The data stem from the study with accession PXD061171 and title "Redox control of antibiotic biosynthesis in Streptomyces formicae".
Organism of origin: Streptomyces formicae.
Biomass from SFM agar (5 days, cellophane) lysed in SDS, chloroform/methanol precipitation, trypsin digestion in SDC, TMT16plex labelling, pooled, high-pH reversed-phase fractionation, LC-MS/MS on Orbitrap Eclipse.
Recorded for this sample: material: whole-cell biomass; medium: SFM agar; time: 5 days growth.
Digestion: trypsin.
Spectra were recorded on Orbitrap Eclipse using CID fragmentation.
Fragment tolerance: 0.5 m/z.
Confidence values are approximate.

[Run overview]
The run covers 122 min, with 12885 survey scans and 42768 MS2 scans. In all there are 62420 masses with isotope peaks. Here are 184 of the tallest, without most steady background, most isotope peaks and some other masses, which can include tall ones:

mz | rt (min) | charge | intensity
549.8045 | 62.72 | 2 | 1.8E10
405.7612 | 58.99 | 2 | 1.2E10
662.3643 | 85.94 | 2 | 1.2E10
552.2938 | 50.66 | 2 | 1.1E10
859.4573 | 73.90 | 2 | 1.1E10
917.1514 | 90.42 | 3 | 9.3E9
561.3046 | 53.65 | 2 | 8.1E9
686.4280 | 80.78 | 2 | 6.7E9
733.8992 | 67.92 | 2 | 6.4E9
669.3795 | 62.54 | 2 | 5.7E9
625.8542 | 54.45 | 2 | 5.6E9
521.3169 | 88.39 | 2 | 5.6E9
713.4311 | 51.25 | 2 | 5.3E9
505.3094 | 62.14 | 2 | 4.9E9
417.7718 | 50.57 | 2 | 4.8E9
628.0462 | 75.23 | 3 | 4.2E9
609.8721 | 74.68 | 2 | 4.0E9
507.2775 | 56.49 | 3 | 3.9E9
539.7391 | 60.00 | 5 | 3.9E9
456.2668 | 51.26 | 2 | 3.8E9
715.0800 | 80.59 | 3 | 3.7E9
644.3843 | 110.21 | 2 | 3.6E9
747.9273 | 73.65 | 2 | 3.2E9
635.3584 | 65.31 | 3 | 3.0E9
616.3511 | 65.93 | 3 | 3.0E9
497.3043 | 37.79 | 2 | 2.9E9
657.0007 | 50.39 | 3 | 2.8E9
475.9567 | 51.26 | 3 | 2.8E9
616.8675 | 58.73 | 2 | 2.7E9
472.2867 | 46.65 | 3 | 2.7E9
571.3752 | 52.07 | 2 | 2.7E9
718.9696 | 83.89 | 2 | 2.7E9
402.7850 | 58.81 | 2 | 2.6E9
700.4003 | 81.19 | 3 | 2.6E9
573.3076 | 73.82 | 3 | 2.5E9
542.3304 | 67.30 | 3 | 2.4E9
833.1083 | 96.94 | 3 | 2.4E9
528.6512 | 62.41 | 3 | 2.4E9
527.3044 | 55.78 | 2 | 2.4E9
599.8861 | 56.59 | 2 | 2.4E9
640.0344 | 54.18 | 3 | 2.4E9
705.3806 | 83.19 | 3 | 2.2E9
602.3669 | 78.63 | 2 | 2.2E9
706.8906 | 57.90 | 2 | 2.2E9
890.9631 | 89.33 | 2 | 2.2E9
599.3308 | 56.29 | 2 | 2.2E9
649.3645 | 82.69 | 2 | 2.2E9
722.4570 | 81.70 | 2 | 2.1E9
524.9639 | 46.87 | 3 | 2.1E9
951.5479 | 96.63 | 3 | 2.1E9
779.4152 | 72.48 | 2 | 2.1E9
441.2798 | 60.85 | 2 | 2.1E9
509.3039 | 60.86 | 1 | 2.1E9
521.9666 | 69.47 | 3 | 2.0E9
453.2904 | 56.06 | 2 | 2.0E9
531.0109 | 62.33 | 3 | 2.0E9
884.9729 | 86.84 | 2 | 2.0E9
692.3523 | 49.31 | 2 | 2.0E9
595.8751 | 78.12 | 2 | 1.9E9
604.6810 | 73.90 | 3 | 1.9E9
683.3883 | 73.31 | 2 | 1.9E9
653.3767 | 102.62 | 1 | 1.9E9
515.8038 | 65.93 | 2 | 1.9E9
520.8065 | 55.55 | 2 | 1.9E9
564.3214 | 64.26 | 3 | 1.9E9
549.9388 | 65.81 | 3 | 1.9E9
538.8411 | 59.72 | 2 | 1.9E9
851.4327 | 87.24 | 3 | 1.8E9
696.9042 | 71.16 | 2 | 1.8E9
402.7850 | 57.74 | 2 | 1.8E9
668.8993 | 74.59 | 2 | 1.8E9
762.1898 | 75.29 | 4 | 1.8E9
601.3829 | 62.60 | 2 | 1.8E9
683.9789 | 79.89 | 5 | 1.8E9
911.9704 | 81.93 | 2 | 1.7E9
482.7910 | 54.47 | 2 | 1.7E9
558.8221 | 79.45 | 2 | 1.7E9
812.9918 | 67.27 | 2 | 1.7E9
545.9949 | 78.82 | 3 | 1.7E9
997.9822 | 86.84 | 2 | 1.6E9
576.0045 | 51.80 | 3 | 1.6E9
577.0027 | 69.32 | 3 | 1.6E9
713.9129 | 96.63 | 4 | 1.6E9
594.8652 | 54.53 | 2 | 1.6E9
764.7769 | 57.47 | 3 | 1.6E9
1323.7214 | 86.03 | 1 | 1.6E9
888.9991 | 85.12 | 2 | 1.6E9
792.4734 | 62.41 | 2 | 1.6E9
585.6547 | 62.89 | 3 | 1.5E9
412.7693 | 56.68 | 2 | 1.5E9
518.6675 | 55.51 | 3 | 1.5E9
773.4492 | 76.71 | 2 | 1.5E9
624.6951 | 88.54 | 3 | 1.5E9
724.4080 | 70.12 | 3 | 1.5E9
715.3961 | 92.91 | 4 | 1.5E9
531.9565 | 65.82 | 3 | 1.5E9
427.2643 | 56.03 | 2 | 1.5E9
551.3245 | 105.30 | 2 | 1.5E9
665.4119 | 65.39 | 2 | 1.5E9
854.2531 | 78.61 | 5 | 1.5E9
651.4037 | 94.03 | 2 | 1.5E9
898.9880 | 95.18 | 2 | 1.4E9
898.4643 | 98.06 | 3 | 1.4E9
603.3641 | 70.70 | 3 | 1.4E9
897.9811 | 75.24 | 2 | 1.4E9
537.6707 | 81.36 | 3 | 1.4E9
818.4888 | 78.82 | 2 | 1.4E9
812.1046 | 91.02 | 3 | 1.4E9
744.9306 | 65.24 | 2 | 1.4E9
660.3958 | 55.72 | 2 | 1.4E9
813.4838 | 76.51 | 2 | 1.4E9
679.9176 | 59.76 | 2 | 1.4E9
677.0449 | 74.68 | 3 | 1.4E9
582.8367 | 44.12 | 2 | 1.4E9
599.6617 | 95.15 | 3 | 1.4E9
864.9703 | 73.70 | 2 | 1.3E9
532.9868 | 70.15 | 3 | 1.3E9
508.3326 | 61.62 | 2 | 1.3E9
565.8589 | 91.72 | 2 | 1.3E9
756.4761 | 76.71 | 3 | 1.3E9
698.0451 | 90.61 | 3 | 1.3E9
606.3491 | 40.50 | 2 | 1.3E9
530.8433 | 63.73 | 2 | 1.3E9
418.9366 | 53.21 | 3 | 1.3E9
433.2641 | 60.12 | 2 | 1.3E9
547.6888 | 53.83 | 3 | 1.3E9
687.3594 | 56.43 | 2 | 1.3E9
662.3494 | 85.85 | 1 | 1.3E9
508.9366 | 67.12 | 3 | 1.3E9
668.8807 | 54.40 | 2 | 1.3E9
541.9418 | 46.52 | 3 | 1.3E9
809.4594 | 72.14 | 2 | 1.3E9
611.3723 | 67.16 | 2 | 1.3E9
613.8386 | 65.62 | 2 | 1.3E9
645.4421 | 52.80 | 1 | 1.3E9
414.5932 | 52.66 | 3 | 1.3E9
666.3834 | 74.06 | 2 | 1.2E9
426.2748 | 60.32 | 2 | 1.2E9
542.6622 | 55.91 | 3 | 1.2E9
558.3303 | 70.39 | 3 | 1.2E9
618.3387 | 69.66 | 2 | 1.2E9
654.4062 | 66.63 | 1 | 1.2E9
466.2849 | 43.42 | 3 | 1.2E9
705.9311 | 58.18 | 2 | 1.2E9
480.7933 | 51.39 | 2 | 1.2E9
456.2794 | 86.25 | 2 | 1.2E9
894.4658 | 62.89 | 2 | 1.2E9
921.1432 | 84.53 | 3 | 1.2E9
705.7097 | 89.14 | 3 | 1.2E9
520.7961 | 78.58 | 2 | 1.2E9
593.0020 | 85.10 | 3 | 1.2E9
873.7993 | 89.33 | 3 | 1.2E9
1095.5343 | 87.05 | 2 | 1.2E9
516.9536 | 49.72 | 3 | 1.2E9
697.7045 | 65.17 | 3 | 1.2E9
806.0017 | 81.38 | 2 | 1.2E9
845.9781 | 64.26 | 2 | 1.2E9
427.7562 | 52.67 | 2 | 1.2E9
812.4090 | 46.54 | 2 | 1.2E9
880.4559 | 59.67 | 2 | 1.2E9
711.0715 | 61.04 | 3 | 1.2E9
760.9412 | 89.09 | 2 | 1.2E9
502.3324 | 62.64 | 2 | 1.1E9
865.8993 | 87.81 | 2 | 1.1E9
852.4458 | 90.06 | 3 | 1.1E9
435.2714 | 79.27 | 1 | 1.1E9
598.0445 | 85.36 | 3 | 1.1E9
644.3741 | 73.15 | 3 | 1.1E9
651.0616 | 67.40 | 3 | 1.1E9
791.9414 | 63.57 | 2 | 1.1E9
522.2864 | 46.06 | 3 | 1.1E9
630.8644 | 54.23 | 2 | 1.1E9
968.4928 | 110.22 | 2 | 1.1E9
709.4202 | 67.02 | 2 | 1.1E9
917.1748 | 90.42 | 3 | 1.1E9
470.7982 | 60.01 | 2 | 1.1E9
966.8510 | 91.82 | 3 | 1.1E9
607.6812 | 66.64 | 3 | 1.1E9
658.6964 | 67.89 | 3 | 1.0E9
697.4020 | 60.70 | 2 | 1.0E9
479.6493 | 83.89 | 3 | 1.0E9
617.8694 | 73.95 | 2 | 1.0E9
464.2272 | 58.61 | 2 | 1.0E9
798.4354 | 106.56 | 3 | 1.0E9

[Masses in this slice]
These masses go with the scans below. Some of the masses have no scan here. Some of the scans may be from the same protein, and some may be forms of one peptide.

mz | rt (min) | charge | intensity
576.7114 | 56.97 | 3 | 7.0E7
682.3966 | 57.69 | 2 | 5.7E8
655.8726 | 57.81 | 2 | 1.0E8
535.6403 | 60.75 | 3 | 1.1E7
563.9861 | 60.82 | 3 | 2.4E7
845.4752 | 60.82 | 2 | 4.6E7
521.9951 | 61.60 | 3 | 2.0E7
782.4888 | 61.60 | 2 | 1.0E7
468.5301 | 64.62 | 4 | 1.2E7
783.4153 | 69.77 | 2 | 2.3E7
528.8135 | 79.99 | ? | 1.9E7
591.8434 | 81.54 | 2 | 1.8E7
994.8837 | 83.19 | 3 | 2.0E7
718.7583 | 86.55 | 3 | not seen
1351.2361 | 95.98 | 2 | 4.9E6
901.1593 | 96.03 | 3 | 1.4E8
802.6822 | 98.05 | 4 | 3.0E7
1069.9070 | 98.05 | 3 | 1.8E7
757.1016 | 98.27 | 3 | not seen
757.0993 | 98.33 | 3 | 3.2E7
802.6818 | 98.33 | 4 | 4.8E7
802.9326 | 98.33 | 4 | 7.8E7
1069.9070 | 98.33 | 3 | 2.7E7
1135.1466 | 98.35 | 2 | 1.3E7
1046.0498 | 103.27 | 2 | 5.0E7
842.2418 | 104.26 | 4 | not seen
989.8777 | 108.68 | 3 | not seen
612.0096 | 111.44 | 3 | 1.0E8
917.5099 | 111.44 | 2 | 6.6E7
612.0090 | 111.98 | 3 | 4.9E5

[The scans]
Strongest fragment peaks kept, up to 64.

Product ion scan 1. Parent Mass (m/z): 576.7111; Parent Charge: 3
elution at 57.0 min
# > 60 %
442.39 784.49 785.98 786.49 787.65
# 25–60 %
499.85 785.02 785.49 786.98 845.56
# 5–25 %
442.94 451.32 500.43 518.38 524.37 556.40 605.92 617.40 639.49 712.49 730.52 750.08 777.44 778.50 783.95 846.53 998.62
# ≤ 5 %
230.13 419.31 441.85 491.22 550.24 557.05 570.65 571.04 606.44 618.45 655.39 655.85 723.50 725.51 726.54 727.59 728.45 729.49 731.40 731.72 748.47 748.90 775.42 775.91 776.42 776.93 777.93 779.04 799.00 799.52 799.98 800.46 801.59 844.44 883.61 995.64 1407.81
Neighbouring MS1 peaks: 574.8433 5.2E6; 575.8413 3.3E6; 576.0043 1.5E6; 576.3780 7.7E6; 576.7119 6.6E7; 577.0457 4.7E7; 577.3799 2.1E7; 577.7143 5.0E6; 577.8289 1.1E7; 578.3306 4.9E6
Best hit: [+304.2071]-NVVIDK[+304.2071]K[+304.2071], 0.99
Source protein: Chaperonin GroEL (groEL, A0A291QDT9)
Assigned peaks:
419.31	b1
442.39	y2++
451.32	y1
499.85	y3++
518.38	b2
556.40	y4++
605.92	y5++
617.40	b3
618.45	b3 iso1
639.49	b6++
655.39	y6++
712.49	b4-H2O
730.52	b4
731.40	b4 iso1
845.56	b5
846.53	b5 iso1
883.61	y2
998.62	y3

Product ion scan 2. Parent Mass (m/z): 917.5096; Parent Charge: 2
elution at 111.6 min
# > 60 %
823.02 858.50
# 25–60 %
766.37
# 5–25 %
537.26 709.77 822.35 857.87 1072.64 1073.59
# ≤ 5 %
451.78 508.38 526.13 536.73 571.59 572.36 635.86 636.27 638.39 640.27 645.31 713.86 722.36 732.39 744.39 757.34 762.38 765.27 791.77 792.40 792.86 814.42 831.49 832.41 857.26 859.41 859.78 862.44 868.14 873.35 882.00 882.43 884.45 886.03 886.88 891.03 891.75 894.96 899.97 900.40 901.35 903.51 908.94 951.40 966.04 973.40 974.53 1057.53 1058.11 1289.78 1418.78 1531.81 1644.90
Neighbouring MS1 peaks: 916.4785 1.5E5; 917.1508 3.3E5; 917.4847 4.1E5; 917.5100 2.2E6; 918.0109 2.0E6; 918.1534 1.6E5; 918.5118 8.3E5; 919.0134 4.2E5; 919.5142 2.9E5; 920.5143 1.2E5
Best hit: [+304.2071]-GIDAAVAAVSEELLAT, 0.90
Source protein: Chaperonin GroEL (groEL, A0A291QDT9)
Assigned peaks:
762.38	y7
831.49	b6
1072.64	b9

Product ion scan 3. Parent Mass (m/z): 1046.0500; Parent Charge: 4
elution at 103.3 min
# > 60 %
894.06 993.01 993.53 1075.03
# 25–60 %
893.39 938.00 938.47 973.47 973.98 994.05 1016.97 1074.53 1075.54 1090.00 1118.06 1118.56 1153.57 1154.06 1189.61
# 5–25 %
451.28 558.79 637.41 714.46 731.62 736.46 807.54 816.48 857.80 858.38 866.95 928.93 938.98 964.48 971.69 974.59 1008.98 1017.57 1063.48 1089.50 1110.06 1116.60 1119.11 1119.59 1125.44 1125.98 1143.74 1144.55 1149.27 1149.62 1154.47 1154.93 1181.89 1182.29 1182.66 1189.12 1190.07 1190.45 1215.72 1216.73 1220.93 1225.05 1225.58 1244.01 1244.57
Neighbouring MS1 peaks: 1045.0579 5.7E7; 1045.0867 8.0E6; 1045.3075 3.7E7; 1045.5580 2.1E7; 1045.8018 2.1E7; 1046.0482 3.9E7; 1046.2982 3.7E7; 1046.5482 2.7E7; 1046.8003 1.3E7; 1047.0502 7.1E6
Best hit: [+304.2071]-SGLN[+0.9840]SSVINQRLSASQGDDAAAVTTDTNLGPAELAK[+304.2071], 0.30; alternatively [+304.2071]-SGLNSSVIN[+0.9840]QRLSASQGDDAAAVTTDTNLGPAELAK[+304.2071], 0.10
Localization is not certain.
Source protein: Solute-binding protein family 5 domain-containing protein (KY5_5282, A0A291QES0), if the peptide is right
Assigned peaks, taking the likeliest candidate:
451.28	y1
731.62	b11++
736.46	a5
866.95	b14++
1063.48	b8
1089.50	y19++
1118.56	b19++
1144.55	b20-H2O++
1149.62	a9
1154.06	b20++
1181.89	y21++
1189.12	b21++
1215.72	b22-H2O++
1225.58	y22++

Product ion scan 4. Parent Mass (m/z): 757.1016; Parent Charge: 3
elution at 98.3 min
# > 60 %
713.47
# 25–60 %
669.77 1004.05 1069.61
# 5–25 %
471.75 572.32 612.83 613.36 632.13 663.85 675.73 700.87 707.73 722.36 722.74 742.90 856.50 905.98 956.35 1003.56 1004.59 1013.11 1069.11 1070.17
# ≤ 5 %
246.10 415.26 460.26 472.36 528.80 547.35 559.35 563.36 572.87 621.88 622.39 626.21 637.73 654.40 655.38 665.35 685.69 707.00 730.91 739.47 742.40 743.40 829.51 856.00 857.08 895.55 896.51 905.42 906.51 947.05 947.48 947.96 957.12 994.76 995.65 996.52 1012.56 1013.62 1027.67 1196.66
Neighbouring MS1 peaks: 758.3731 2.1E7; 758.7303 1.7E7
Best hit: [+304.2071]-QNPGQLNSVQLNIVTLIN, 0.90
Source protein: Uncharacterized protein (KY5_6403c, A0A291QI82)
Assigned peaks:
246.10	y2
460.26	y4
547.35	b2
621.88	b9++
654.40	y6-H2O
742.40	b11++
829.51	b5
856.00	b13++
905.98	b14++
1003.56	b16-H2O++
1027.67	y9
1069.61	b17++

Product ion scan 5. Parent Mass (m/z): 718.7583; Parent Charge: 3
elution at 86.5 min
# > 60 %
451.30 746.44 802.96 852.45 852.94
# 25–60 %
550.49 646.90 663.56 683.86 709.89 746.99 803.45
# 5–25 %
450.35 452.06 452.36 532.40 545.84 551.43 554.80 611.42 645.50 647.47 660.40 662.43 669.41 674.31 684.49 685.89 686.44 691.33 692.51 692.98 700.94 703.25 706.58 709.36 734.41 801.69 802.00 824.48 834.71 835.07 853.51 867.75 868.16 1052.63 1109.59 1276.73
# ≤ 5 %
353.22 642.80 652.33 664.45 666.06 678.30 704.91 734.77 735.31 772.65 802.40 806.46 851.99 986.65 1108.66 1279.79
Best hit: [+304.2071]-GDGTTTATVLAQALVK[+304.2071], 0.90
Source protein: Chaperonin GroEL (groEL, A0A291QDT9)
Assigned peaks:
451.30	y1
532.40	y2-H2O
545.84	b9-H2O++
550.49	y2
551.43	y2 iso1
611.42	b10++
645.50	y3-H2O
646.90	b11++
663.56	y3
664.45	y3 iso1
700.94	y11-H2O++
709.89	y11++
734.77	y4
746.44	b13++
802.96	b14++
852.45	b15++
1108.66	b9

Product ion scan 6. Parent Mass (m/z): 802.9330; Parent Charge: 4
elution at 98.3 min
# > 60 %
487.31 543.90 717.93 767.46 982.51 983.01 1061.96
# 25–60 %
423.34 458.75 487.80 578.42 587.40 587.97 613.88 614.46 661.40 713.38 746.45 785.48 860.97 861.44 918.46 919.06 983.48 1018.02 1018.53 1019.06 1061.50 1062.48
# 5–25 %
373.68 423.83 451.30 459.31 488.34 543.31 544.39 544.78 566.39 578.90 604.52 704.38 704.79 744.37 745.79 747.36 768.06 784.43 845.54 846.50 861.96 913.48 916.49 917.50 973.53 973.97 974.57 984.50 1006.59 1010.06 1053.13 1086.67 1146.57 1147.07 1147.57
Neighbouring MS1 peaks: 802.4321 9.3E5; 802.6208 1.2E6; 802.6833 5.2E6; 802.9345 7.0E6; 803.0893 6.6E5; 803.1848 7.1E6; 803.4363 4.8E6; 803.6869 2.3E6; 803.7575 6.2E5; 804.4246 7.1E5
Best hit: [+304.2071]-ADIAAVAGLSAQDPQVGELIAEAM[+15.9949]DK[+304.2071] isolated at M+1, 0.99
Source protein: Chaperonin GroEL (groEL, A0A291QDT9)
Assigned peaks:
451.30	y1
566.39	y2
604.52	b3
713.38	y3
744.37	b13++
746.45	b5
747.36	b5 iso1
784.43	y4
845.54	b6
846.50	b6 iso1
860.97	y13++
913.48	y5
916.49	b7
917.50	b7 iso1
918.46	y14++
973.53	b8
982.51	y15++
1018.02	y16++
1061.96	y17++
1086.67	b9
1147.07	y19++

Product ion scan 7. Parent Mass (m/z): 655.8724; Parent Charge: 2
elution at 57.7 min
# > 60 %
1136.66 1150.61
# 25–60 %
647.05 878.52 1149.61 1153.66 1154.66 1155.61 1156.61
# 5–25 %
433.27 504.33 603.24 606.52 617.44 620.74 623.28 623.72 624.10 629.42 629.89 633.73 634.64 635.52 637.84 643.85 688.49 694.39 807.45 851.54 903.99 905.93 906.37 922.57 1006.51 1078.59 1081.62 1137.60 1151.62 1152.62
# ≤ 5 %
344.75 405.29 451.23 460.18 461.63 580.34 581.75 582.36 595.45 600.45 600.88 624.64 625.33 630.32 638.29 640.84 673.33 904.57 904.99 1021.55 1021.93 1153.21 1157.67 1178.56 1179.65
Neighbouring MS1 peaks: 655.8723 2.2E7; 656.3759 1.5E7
Best hit: [+304.2071]-QAIAYAVDR, 0.99
Source protein: Solute-binding protein family 5 domain-containing protein (KY5_5282, A0A291QES0)
Assigned peaks:
405.29	a1
433.27	b1
504.33	b2
600.45	b3-NH3
617.44	b3
623.28	y5
647.05	precursor-H2O++
688.49	b4
694.39	y6
807.45	y7
851.54	b5
878.52	y8
904.57	b6-H2O
922.57	b6
1021.55	b7
1136.66	b8
1137.60	b8 iso1

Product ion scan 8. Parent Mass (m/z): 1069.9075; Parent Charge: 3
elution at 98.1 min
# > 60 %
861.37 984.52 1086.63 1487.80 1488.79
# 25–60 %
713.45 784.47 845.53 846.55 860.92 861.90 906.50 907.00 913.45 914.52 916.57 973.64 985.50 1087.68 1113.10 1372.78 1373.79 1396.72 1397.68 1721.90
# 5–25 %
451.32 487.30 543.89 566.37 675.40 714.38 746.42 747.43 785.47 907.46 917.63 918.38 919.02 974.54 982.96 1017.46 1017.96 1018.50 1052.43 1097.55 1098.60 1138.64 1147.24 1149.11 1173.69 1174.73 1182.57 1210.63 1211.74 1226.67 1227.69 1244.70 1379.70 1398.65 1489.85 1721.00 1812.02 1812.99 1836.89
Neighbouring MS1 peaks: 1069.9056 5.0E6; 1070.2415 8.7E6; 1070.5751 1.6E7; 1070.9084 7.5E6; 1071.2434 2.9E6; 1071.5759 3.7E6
Best hit: [+304.2071]-ADIAAVAGLSAQDPQVGELIAEAM[+15.9949]DK[+304.2071], 0.99
Source protein: Chaperonin GroEL (groEL, A0A291QDT9)
Assigned peaks:
451.32	y1
487.30	b8++
543.89	b9++
566.37	y2
675.40	b4
713.45	y3
714.38	y3 iso1
746.42	b5
747.43	b5 iso1
784.47	y4
785.47	y4 iso1
845.53	b6
846.55	b6 iso1
861.37	y13++
906.50	b16++
913.45	y5
914.52	y5 iso1
916.57	b7
917.63	b7 iso1
918.38	y14++
973.64	b8 or y15-H2O++
982.96	y15++
984.52	y6
985.50	y6 iso1
1018.50	y16++
1086.63	b9
1087.68	b9 iso1
1097.55	y7
1098.60	y7 iso1
1113.10	b20++
1173.69	b10
1174.73	b10 iso1
1182.57	y20++
1210.63	y8
1211.74	y8 iso1
1226.67	b11-H2O
1227.69	b11-H2O iso1
1244.70	b11
1372.78	b12
1373.79	b12 iso1
1379.70	y10-NH3 or b25++
1396.72	y10
1397.68	y10 iso1
1487.80	b13
1488.79	b13 iso1
1721.00	y13
1721.90	y13 iso1
1812.02	b16

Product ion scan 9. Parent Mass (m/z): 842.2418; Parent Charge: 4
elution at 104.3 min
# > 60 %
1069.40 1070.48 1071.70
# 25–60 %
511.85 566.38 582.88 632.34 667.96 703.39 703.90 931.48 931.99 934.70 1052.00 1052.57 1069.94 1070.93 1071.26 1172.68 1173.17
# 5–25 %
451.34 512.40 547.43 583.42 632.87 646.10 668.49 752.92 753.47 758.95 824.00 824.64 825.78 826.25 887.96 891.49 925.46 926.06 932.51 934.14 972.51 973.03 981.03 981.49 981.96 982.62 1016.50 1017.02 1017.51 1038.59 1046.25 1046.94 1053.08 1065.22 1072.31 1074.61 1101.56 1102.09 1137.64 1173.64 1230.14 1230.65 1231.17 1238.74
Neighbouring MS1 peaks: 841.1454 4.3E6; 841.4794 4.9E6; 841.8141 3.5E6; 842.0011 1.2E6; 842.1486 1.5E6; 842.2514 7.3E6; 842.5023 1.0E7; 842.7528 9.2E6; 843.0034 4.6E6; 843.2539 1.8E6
Best hit: [+304.2071]-K[+304.2071]GIDAAVAAVSEELLATARPIDDK[+304.2071], 0.99
Source protein: Chaperonin GroEL (groEL, A0A291QDT9)
Assigned peaks:
451.34	y1
511.85	b4++
547.43	b5++
566.38	y2
582.88	b6++
632.34	b7++
646.10	y9++
667.96	b8++
703.39	b9++
887.96	y13++
891.49	y5
925.46	b13++
931.48	y14++
981.03	y15++
1017.02	y16++
1038.59	b15++
1052.57	y17++
1074.61	b16++
1102.09	y18++
1172.68	y20++
1230.65	y21++

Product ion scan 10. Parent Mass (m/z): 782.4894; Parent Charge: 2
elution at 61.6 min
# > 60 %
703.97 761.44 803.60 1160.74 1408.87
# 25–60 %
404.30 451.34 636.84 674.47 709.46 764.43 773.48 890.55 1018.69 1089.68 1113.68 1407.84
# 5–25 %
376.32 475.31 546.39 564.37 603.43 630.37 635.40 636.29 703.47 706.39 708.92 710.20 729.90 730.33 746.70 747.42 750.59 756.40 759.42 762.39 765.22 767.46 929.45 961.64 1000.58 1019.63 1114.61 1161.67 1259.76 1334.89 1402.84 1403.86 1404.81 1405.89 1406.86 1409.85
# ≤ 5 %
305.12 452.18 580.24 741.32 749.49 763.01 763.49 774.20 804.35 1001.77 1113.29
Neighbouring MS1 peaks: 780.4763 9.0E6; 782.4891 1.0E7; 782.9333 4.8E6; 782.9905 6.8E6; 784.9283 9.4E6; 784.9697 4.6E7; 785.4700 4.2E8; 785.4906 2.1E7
Best hit: [+304.2071]-VAAGASPAALK[+304.2071], 0.99
Source protein: Chaperonin GroEL (groEL, A0A291QDT9)
Assigned peaks:
376.32	a1
404.30	b1
451.34	y1
452.18	y1 iso1
475.31	b2
546.39	b3
564.37	y2
603.43	b4
635.40	y3
674.47	b5
706.39	y4
761.44	b6
762.39	b6 iso1
773.48	precursor-H2O++
803.60	y5
890.55	y6
929.45	b8
961.64	y7
1000.58	b9
1001.77	b9 iso1
1018.69	y8
1019.63	y8 iso1
1089.68	y9
1113.68	b10
1114.61	b10 iso1
1160.74	y10
1161.67	y10 iso1

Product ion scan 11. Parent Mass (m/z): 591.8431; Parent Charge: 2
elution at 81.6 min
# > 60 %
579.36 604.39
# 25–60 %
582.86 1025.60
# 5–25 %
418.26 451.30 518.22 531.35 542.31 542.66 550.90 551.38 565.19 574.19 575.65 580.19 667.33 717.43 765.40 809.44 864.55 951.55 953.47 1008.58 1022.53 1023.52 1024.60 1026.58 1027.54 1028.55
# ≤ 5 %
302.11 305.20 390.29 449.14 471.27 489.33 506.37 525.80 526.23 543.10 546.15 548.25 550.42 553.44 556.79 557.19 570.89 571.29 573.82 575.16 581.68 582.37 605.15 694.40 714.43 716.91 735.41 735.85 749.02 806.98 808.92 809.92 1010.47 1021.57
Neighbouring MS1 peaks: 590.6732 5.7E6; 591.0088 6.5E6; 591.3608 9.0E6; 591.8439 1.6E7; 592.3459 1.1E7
Best hit: [+304.2071]-IADIFSGR, 0.99
Source protein: Segregation and condensation protein A (KY5_1670c, A0A291Q578)
Assigned peaks:
302.11	y3-NH3
390.29	a1
418.26	b1
471.27	b2-H2O
489.33	b2
579.36	y5
580.19	y5 iso1
582.86	precursor-H2O++
604.39	b3
694.40	y6
717.43	b4
765.40	y7
864.55	b5
951.55	b6
1008.58	b7

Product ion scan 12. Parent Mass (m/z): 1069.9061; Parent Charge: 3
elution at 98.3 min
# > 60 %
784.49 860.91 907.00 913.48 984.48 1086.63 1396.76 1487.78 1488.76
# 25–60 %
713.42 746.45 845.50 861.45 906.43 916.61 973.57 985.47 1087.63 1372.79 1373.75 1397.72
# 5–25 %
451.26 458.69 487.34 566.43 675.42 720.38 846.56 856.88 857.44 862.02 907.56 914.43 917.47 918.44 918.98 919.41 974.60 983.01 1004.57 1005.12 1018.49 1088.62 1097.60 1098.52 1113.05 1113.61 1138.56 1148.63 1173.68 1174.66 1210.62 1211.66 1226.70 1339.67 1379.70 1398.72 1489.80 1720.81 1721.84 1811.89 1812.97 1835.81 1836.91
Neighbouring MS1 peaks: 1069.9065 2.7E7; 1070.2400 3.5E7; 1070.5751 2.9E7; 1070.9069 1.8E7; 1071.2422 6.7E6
The same precursor as scan 8 and at about the same time. Recurring here: that scan's y6, y7, y8, y10, y13, y13++, y14++ and y16++.
Best hit: [+304.2071]-ADIAAVAGLSAQDPQVGELIAEAM[+15.9949]DK[+304.2071], 0.99
Source protein: Chaperonin GroEL (groEL, A0A291QDT9)
Assigned peaks:
451.26	y1
487.34	b8++
566.43	y2
675.42	b4
713.42	y3
746.45	b5
784.49	y4
845.50	b6
846.56	b6 iso1
857.44	b15++
860.91	y13++
906.43	b16++
913.48	y5
914.43	y5 iso1
916.61	b7
917.47	b7 iso1
918.44	y14++
973.57	b8
974.60	b8 iso1
984.48	y6
985.47	y6 iso1
1018.49	y16++
1086.63	b9
1087.63	b9 iso1
1097.60	y7
1098.52	y7 iso1
1113.05	b20++
1148.63	b21++
1173.68	b10
1174.66	b10 iso1
1210.62	y8
1211.66	y8 iso1
1226.70	b11-H2O
1339.67	y9
1372.79	b12
1373.75	b12 iso1
1379.70	y10-NH3 or b25++
1396.76	y10
1397.72	y10 iso1
1487.78	b13
1488.76	b13 iso1
1720.81	y13
1721.84	y13 iso1
1811.89	b16
1812.97	b16 iso1
1835.81	y14
1836.91	y14 iso1

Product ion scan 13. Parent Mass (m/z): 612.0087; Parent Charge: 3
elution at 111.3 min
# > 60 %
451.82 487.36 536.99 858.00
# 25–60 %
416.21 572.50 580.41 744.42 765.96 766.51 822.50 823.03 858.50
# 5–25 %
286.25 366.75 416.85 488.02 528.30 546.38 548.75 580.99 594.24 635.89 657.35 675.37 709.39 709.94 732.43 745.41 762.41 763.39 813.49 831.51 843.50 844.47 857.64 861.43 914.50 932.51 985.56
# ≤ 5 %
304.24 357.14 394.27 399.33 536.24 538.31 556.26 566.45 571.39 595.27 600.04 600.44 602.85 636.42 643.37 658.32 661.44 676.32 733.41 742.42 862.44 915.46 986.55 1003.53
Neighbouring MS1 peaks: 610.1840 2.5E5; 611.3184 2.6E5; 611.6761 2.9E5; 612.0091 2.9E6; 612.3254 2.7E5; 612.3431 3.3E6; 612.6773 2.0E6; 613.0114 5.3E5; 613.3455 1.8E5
Best hit: [+304.2071]-GIDAAVAAVSEELLAT, 0.99
Source protein: Chaperonin GroEL (groEL, A0A291QDT9)
Assigned peaks:
286.25	y3-H2O
304.24	y3
366.75	b5++
399.33	y4-H2O
416.21	b6++
451.82	b7++
487.36	b8++
536.99	b9++
546.38	y5
580.41	b10++
635.89	b11-H2O++
643.37	b4-H2O
657.35	y6-H2O
658.32	y6-H2O iso1
661.44	b4
675.37	y6
676.32	y6 iso1
709.39	b12++
732.43	b5
733.41	b5 iso1
744.42	y7-H2O
745.41	y7-H2O iso1
762.41	y7
763.39	y7 iso1
765.96	b13++
822.50	b14++
831.51	b6
843.50	y8-H2O
844.47	y8-H2O iso1
858.00	b15++
861.43	y8
862.44	y8 iso1
914.50	y9-H2O
915.46	y9-H2O iso1
932.51	y9
985.56	y10-H2O
986.55	y10-H2O iso1
1003.53	y10

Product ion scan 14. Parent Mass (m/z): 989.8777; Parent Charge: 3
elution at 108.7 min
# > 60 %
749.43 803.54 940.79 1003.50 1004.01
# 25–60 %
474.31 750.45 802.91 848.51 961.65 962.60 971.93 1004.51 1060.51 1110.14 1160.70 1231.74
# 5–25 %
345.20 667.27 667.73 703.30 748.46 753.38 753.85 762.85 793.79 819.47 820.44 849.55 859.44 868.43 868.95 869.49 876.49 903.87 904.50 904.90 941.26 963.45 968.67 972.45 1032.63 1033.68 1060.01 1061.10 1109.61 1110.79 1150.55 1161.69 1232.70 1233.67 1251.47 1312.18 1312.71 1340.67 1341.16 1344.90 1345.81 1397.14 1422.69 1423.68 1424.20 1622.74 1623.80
Best hit: [+304.2071]-TNDIAGDGTTTATVLAQALVK[+304.2071]EGL, 0.90
Source protein: Chaperonin GroEL (groEL, A0A291QDT9)
Assigned peaks:
748.46	b4
750.45	y4
753.38	b13-H2O++
762.85	b13++
802.91	b14-H2O++
819.47	b5
820.44	b5 iso1
849.55	y5
868.95	b15++
876.49	b6
903.87	b16++
962.60	y6
1004.01	b18++
1033.68	y7
1060.51	b19++
1109.61	b20++
1110.79	y20++
1161.69	y8
1232.70	y9
1233.67	y9 iso1
1345.81	y10
1422.69	b12
1622.74	b14
1623.80	b14 iso1

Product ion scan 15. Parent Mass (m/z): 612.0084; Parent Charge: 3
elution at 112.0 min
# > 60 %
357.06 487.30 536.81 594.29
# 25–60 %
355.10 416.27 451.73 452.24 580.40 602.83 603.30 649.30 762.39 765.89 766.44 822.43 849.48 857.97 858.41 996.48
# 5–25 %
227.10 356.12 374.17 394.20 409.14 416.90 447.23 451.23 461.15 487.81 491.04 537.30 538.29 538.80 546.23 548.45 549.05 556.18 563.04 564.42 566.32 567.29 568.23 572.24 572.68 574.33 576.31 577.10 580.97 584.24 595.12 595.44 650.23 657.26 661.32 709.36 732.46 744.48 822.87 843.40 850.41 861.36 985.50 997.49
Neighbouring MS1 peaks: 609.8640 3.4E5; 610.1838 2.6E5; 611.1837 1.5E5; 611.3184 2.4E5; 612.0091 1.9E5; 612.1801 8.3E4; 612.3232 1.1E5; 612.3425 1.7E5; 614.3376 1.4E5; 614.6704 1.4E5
The same precursor as scan 13. The peaks in common include that scan's b10++, b12++, b13++, b14++, b15++, y5, y7 and y8.
Best hit: [+304.2071]-GIDAAVAAVSEELLAT, 0.90
Source protein: Chaperonin GroEL (groEL, A0A291QDT9)
Assigned peaks:
447.23	a2
487.30	b8++
536.81	b9++
546.23	y5
580.40	b10++
661.32	b4
709.36	b12++
732.46	b5
762.39	y7
765.89	b13++
822.43	b14++
857.97	b15++
861.36	y8

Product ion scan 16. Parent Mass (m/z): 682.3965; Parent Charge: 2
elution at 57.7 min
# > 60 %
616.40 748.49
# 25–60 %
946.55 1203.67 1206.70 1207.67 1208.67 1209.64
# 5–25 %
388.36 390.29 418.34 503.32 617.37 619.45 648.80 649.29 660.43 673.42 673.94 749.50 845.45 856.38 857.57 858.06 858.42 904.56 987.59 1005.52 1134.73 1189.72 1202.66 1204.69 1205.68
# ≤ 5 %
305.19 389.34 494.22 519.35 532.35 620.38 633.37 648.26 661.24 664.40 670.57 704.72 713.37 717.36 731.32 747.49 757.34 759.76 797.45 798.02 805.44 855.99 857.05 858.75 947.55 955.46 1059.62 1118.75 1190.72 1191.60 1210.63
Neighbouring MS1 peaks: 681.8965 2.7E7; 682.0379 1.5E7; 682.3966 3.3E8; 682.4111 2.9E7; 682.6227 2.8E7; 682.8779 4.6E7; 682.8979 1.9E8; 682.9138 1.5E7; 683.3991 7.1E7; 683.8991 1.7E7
Best hit: [+304.2071]-ITNDGVTIAR, 0.99
Source protein: Chaperonin GroEL (groEL, A0A291QDT9)
Assigned peaks:
390.29	a1
418.34	b1
519.35	b2
616.40	y6
617.37	y6 iso1
633.37	b3
673.42	precursor-H2O++
713.37	y7-H2O
748.49	b4
749.50	b4 iso1
805.44	b5
845.45	y8
904.56	b6
946.55	y9
947.55	y9 iso1
987.59	b7-H2O
1005.52	b7
1118.75	b8
1189.72	b9
1190.72	b9 iso1

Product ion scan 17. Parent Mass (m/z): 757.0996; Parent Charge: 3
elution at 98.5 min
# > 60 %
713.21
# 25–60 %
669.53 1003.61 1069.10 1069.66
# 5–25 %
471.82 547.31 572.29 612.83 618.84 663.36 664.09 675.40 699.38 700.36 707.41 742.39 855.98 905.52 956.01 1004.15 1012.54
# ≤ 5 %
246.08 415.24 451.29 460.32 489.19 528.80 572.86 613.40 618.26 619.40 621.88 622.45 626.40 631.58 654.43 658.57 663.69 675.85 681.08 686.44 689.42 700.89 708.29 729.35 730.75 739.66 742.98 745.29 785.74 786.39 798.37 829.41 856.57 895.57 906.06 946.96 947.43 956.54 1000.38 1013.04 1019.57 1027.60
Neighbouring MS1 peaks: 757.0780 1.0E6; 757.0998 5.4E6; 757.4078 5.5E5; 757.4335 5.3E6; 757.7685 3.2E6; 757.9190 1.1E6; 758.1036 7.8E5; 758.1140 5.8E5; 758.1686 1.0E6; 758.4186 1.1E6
Same precursor as scan 4 and at about the same time. The peaks in common include scan 4's b2, b5, b14++, y2, y4 and y9.
Best hit: [+304.2071]-QNPGQLNSVQLNIVTLIN, 0.90
Source protein: Uncharacterized protein (KY5_6403c, A0A291QI82)
Assigned peaks:
246.08	y2
460.32	y4
547.31	b2
612.83	b9-H2O++
626.40	b3-H2O
654.43	y6-H2O
786.39	y7
829.41	b5
905.52	b14++
1003.61	b16-H2O++
1027.60	y9
1069.10	b17++

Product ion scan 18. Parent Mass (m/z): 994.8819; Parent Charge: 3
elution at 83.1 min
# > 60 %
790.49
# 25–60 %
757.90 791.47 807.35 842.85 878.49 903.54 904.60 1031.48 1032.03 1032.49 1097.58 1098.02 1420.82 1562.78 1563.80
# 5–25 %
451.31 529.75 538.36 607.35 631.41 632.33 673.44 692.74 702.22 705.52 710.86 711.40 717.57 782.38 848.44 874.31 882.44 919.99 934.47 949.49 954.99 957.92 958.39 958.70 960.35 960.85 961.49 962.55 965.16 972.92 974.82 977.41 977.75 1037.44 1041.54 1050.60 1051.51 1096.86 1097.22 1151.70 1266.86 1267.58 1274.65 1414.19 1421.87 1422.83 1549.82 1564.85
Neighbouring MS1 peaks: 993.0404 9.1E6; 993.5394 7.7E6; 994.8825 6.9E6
Best hit: [+304.2071]-TSLVNAAGGSSLAEPATTFLPNQK[+304.2071], 0.90
Source protein: Solute-binding protein family 5 domain-containing protein (KY5_5282, A0A291QES0)
Assigned peaks:
451.31	y1
705.52	b4
710.86	y10++
717.57	b13++
782.38	b14++
790.49	y4
791.47	y4 iso1
903.54	y5
954.99	y15++
961.49	b7
962.55	b7 iso1
1031.48	b19-H2O++
1050.60	y6
1097.58	b20++
1151.70	y7
1266.86	b23++
1420.82	y10
1421.87	y10 iso1
1549.82	y11
1562.78	b14

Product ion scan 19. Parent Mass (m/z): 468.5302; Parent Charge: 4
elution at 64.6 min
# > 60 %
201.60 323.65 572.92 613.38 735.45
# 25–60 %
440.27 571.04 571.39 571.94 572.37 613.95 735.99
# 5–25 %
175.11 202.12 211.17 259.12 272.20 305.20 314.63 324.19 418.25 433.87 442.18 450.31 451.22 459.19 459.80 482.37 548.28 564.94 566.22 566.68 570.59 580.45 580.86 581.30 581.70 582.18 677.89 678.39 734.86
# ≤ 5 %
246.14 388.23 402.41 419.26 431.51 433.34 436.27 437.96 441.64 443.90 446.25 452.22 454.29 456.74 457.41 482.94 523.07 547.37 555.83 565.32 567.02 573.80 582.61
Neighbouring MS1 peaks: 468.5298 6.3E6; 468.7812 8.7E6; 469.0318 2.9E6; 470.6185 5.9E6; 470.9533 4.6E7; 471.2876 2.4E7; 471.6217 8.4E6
Best hit: [+304.2071]-ILK[+304.2071]FDEDARR, 0.99
Source protein: Chaperonin GroEL (groEL, A0A291QDT9)
Assigned peaks:
175.11	y1
201.60	y3++
259.12	y4++
314.63	y5-H2O++
323.65	y5++
418.25	b1
482.37	b3++
566.68	b9+++
613.38	b5++
677.89	b6++
735.45	b7++

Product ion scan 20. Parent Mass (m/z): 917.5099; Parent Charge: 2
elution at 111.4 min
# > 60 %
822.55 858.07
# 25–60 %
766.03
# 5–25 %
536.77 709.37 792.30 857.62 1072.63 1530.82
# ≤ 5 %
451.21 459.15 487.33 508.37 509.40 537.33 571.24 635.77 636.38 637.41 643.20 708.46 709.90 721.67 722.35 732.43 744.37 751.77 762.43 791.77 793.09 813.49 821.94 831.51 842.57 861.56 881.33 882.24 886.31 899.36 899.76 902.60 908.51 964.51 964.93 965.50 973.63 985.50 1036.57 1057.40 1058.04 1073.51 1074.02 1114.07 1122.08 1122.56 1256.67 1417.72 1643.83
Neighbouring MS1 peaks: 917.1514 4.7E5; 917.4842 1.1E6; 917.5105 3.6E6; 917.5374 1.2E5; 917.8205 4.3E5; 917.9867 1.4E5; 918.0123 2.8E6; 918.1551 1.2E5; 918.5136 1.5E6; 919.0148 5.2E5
Same precursor as scan 2 and at about the same time. The peaks in common include scan 2's b6, b9 and y7.
Best hit: [+304.2071]-GIDAAVAAVSEELLAT, 0.90
Source protein: Chaperonin GroEL (groEL, A0A291QDT9)
Assigned peaks:
744.37	y7-H2O
762.43	y7
813.49	b6-H2O
831.51	b6
902.60	b7
908.51	precursor-H2O++
973.63	b8
1072.63	b9
1073.51	b9 iso1
1417.72	b12
1530.82	b13
1643.83	b14

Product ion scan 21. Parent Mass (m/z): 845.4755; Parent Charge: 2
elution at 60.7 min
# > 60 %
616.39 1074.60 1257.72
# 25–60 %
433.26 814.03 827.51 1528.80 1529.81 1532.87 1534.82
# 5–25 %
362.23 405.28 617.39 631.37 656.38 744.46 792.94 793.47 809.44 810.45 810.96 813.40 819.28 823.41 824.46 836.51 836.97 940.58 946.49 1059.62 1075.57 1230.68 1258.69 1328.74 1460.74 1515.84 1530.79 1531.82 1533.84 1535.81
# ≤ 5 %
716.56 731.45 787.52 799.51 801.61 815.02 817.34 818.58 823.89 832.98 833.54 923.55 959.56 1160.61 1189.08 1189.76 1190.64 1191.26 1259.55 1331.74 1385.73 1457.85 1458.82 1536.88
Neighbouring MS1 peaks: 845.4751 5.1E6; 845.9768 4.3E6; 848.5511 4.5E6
Against scan 16, the neutral mass is about 326.16 Da heavier. Recurring here: scan 16's y6 and y9. Shifted by that mass: scan 16's b1 to 744.46 (b5 here), b3 to 959.56 (b7 here), b4 to 1074.60 (b8 here), b6 to 1230.68 (b10 here), b7 to 1331.74 (b11 here).
Best hit: [+304.2071]-GAPTITNDGVTIAR, 0.99
Source protein: Chaperonin GroEL (groEL, A0A291QDT9)
Assigned peaks:
362.23	b1
405.28	a2
433.26	b2
616.39	y6
617.39	y6 iso1
631.37	b4
716.56	a5
731.45	y7
744.46	b5
827.51	b6-H2O
836.51	precursor-H2O++
946.49	y9
959.56	b7
1059.62	y10
1074.60	b8
1075.57	b8 iso1
1160.61	y11
1230.68	b10
1257.72	y12
1258.69	y12 iso1
1328.74	y13
1331.74	b11
1515.84	b13

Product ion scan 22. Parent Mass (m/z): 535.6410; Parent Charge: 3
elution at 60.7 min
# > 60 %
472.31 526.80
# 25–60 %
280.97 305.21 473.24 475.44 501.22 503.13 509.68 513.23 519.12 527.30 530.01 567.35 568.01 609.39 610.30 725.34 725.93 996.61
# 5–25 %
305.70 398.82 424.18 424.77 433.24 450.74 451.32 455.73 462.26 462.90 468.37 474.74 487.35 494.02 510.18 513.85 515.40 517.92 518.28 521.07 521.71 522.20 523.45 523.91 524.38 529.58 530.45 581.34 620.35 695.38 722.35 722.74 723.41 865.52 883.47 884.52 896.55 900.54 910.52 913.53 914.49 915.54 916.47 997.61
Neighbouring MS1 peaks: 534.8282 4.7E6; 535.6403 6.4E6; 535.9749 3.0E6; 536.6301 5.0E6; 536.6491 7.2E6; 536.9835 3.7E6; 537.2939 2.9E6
Best hit: [+304.2071]-YLNTSIHPSIR, 0.99
Source protein: Uncharacterized protein (KY5_6403c, A0A291QI82)
Assigned peaks:
305.21	y5++
455.73	y8++
468.37	b1
472.31	y4
473.24	y4 iso1
530.01	precursor-H2O+++
567.35	b7++
581.34	b2
609.39	y5
695.38	b3
722.35	y6
883.47	b5
884.52	b5 iso1
910.52	y8
996.61	b6
997.61	b6 iso1

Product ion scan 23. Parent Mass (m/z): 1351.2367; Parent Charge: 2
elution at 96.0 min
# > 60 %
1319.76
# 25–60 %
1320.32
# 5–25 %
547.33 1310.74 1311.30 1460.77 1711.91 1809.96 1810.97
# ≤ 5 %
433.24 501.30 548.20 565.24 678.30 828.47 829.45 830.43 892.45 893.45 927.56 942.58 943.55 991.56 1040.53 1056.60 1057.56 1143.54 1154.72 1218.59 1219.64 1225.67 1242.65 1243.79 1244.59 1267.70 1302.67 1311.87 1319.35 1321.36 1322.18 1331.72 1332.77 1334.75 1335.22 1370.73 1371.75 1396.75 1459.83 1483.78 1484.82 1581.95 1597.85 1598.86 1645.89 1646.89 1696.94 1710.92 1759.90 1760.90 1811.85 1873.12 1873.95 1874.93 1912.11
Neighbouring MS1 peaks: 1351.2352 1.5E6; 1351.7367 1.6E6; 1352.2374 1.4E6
Relative to scan 4, this peptide measures about 432.18 Da heavier. Shared peaks include that scan's b2 and b5. Moved by the same mass: scan 4's y2 to 678.30 (y5 here), y4 to 892.45 (y7 here), y9 to 1459.83 (y12 here).
Best hit: [+304.2071]-QNPGQLNSVQLNIVTLINM[+15.9949]ER, 0.99
Source protein: Uncharacterized protein (KY5_6403c, A0A291QI82)
Assigned peaks:
547.33	b2
565.24	y4
678.30	y5
829.45	b5
830.43	b5 iso1
892.45	y7
942.58	b6
943.55	b6 iso1
991.56	y8
1056.60	b7
1057.56	b7 iso1
1143.54	b8
1218.59	y10
1225.67	b9-NH3
1242.65	b9
1243.79	b9 iso1
1370.73	b10
1371.75	b10 iso1
1459.83	y12
1483.78	b11
1484.82	b11 iso1
1597.85	b12
1710.92	b13
1759.90	y15
1809.96	b14
1810.97	b14 iso1

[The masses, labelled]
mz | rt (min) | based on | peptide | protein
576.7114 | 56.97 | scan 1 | [+304.2071]-NVVIDK[+304.2071]K[+304.2071] | groEL
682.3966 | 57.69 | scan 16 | [+304.2071]-ITNDGVTIAR | groEL
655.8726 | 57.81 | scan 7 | [+304.2071]-QAIAYAVDR | Solute-binding protein family 5 domain-containing protein (A0A291QES0)
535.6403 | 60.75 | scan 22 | [+304.2071]-YLNTSIHPSIR | Uncharacterized protein (A0A291QI82)
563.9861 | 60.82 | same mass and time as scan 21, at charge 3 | [+304.2071]-GAPTITNDGVTIAR | groEL
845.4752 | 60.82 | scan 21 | [+304.2071]-GAPTITNDGVTIAR | groEL
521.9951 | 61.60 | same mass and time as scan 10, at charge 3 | [+304.2071]-VAAGASPAALK[+304.2071] | groEL
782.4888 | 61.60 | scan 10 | [+304.2071]-VAAGASPAALK[+304.2071] | groEL
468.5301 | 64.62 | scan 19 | [+304.2071]-ILK[+304.2071]FDEDARR | groEL
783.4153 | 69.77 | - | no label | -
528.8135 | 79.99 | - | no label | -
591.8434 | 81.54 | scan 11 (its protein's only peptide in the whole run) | [+304.2071]-IADIFSGR | Segregation and condensation protein A (A0A291Q578) (rests on one peptide)
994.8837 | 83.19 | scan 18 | [+304.2071]-TSLVNAAGGSSLAEPATTFLPNQK[+304.2071] | Solute-binding protein family 5 domain-containing protein (A0A291QES0)
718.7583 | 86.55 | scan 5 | [+304.2071]-GDGTTTATVLAQALVK[+304.2071] | groEL
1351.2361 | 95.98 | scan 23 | [+304.2071]-QNPGQLNSVQLNIVTLINM[+15.9949]ER | Uncharacterized protein (A0A291QI82)
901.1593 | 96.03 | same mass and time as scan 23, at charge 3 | [+304.2071]-QNPGQLNSVQLNIVTLINM[+15.9949]ER | Uncharacterized protein (A0A291QI82)
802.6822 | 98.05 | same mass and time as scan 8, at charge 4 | [+304.2071]-ADIAAVAGLSAQDPQVGELIAEAM[+15.9949]DK[+304.2071] | groEL
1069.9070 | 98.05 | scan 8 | [+304.2071]-ADIAAVAGLSAQDPQVGELIAEAM[+15.9949]DK[+304.2071] | groEL
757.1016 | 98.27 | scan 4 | [+304.2071]-QNPGQLNSVQLNIVTLIN | Uncharacterized protein (A0A291QI82)
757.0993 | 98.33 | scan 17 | [+304.2071]-QNPGQLNSVQLNIVTLIN | Uncharacterized protein (A0A291QI82)
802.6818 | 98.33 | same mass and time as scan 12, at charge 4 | [+304.2071]-ADIAAVAGLSAQDPQVGELIAEAM[+15.9949]DK[+304.2071] | groEL
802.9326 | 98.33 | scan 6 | [+304.2071]-ADIAAVAGLSAQDPQVGELIAEAM[+15.9949]DK[+304.2071] isolated at M+1 | groEL
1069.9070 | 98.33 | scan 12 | [+304.2071]-ADIAAVAGLSAQDPQVGELIAEAM[+15.9949]DK[+304.2071] | groEL
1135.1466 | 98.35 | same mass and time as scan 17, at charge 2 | [+304.2071]-QNPGQLNSVQLNIVTLIN | Uncharacterized protein (A0A291QI82)
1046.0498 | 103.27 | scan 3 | [+304.2071]-SGLN[+0.9840]SSVINQRLSASQGDDAAAVTTDTNLGPAELAK[+304.2071] (only a guess) | Solute-binding protein family 5 domain-containing protein (A0A291QES0), if the peptide is right
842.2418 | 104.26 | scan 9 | [+304.2071]-K[+304.2071]GIDAAVAAVSEELLATARPIDDK[+304.2071] | groEL
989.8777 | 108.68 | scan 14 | [+304.2071]-TNDIAGDGTTTATVLAQALVK[+304.2071]EGL | groEL
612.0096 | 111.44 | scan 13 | [+304.2071]-GIDAAVAAVSEELLAT | groEL
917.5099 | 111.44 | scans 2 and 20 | [+304.2071]-GIDAAVAAVSEELLAT | groEL
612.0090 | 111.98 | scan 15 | [+304.2071]-GIDAAVAAVSEELLAT | groEL

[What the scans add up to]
- Scans 1, 2, 5, 6, 8, 9, 10, 12, 13, 14, 15, 16, 19, 20 and 21: 10 peptides of Chaperonin GroEL (groEL, A0A291QDT9). These scans cover residues 4-13, 36-42, 44-57, 80-103 and 106-166 of its 542 residues.
- Scans 4, 17, 22 and 23: 3 peptides of Uncharacterized protein (KY5_6403c, A0A291QI82). These scans cover residues 12-32 and 169-179 of its 183 residues.
- Scans 7 and 18: 2 peptides of Solute-binding protein family 5 domain-containing protein (KY5_5282, A0A291QES0). These scans cover residues 339-371 of its 572 residues. Scan 3 may belong here too.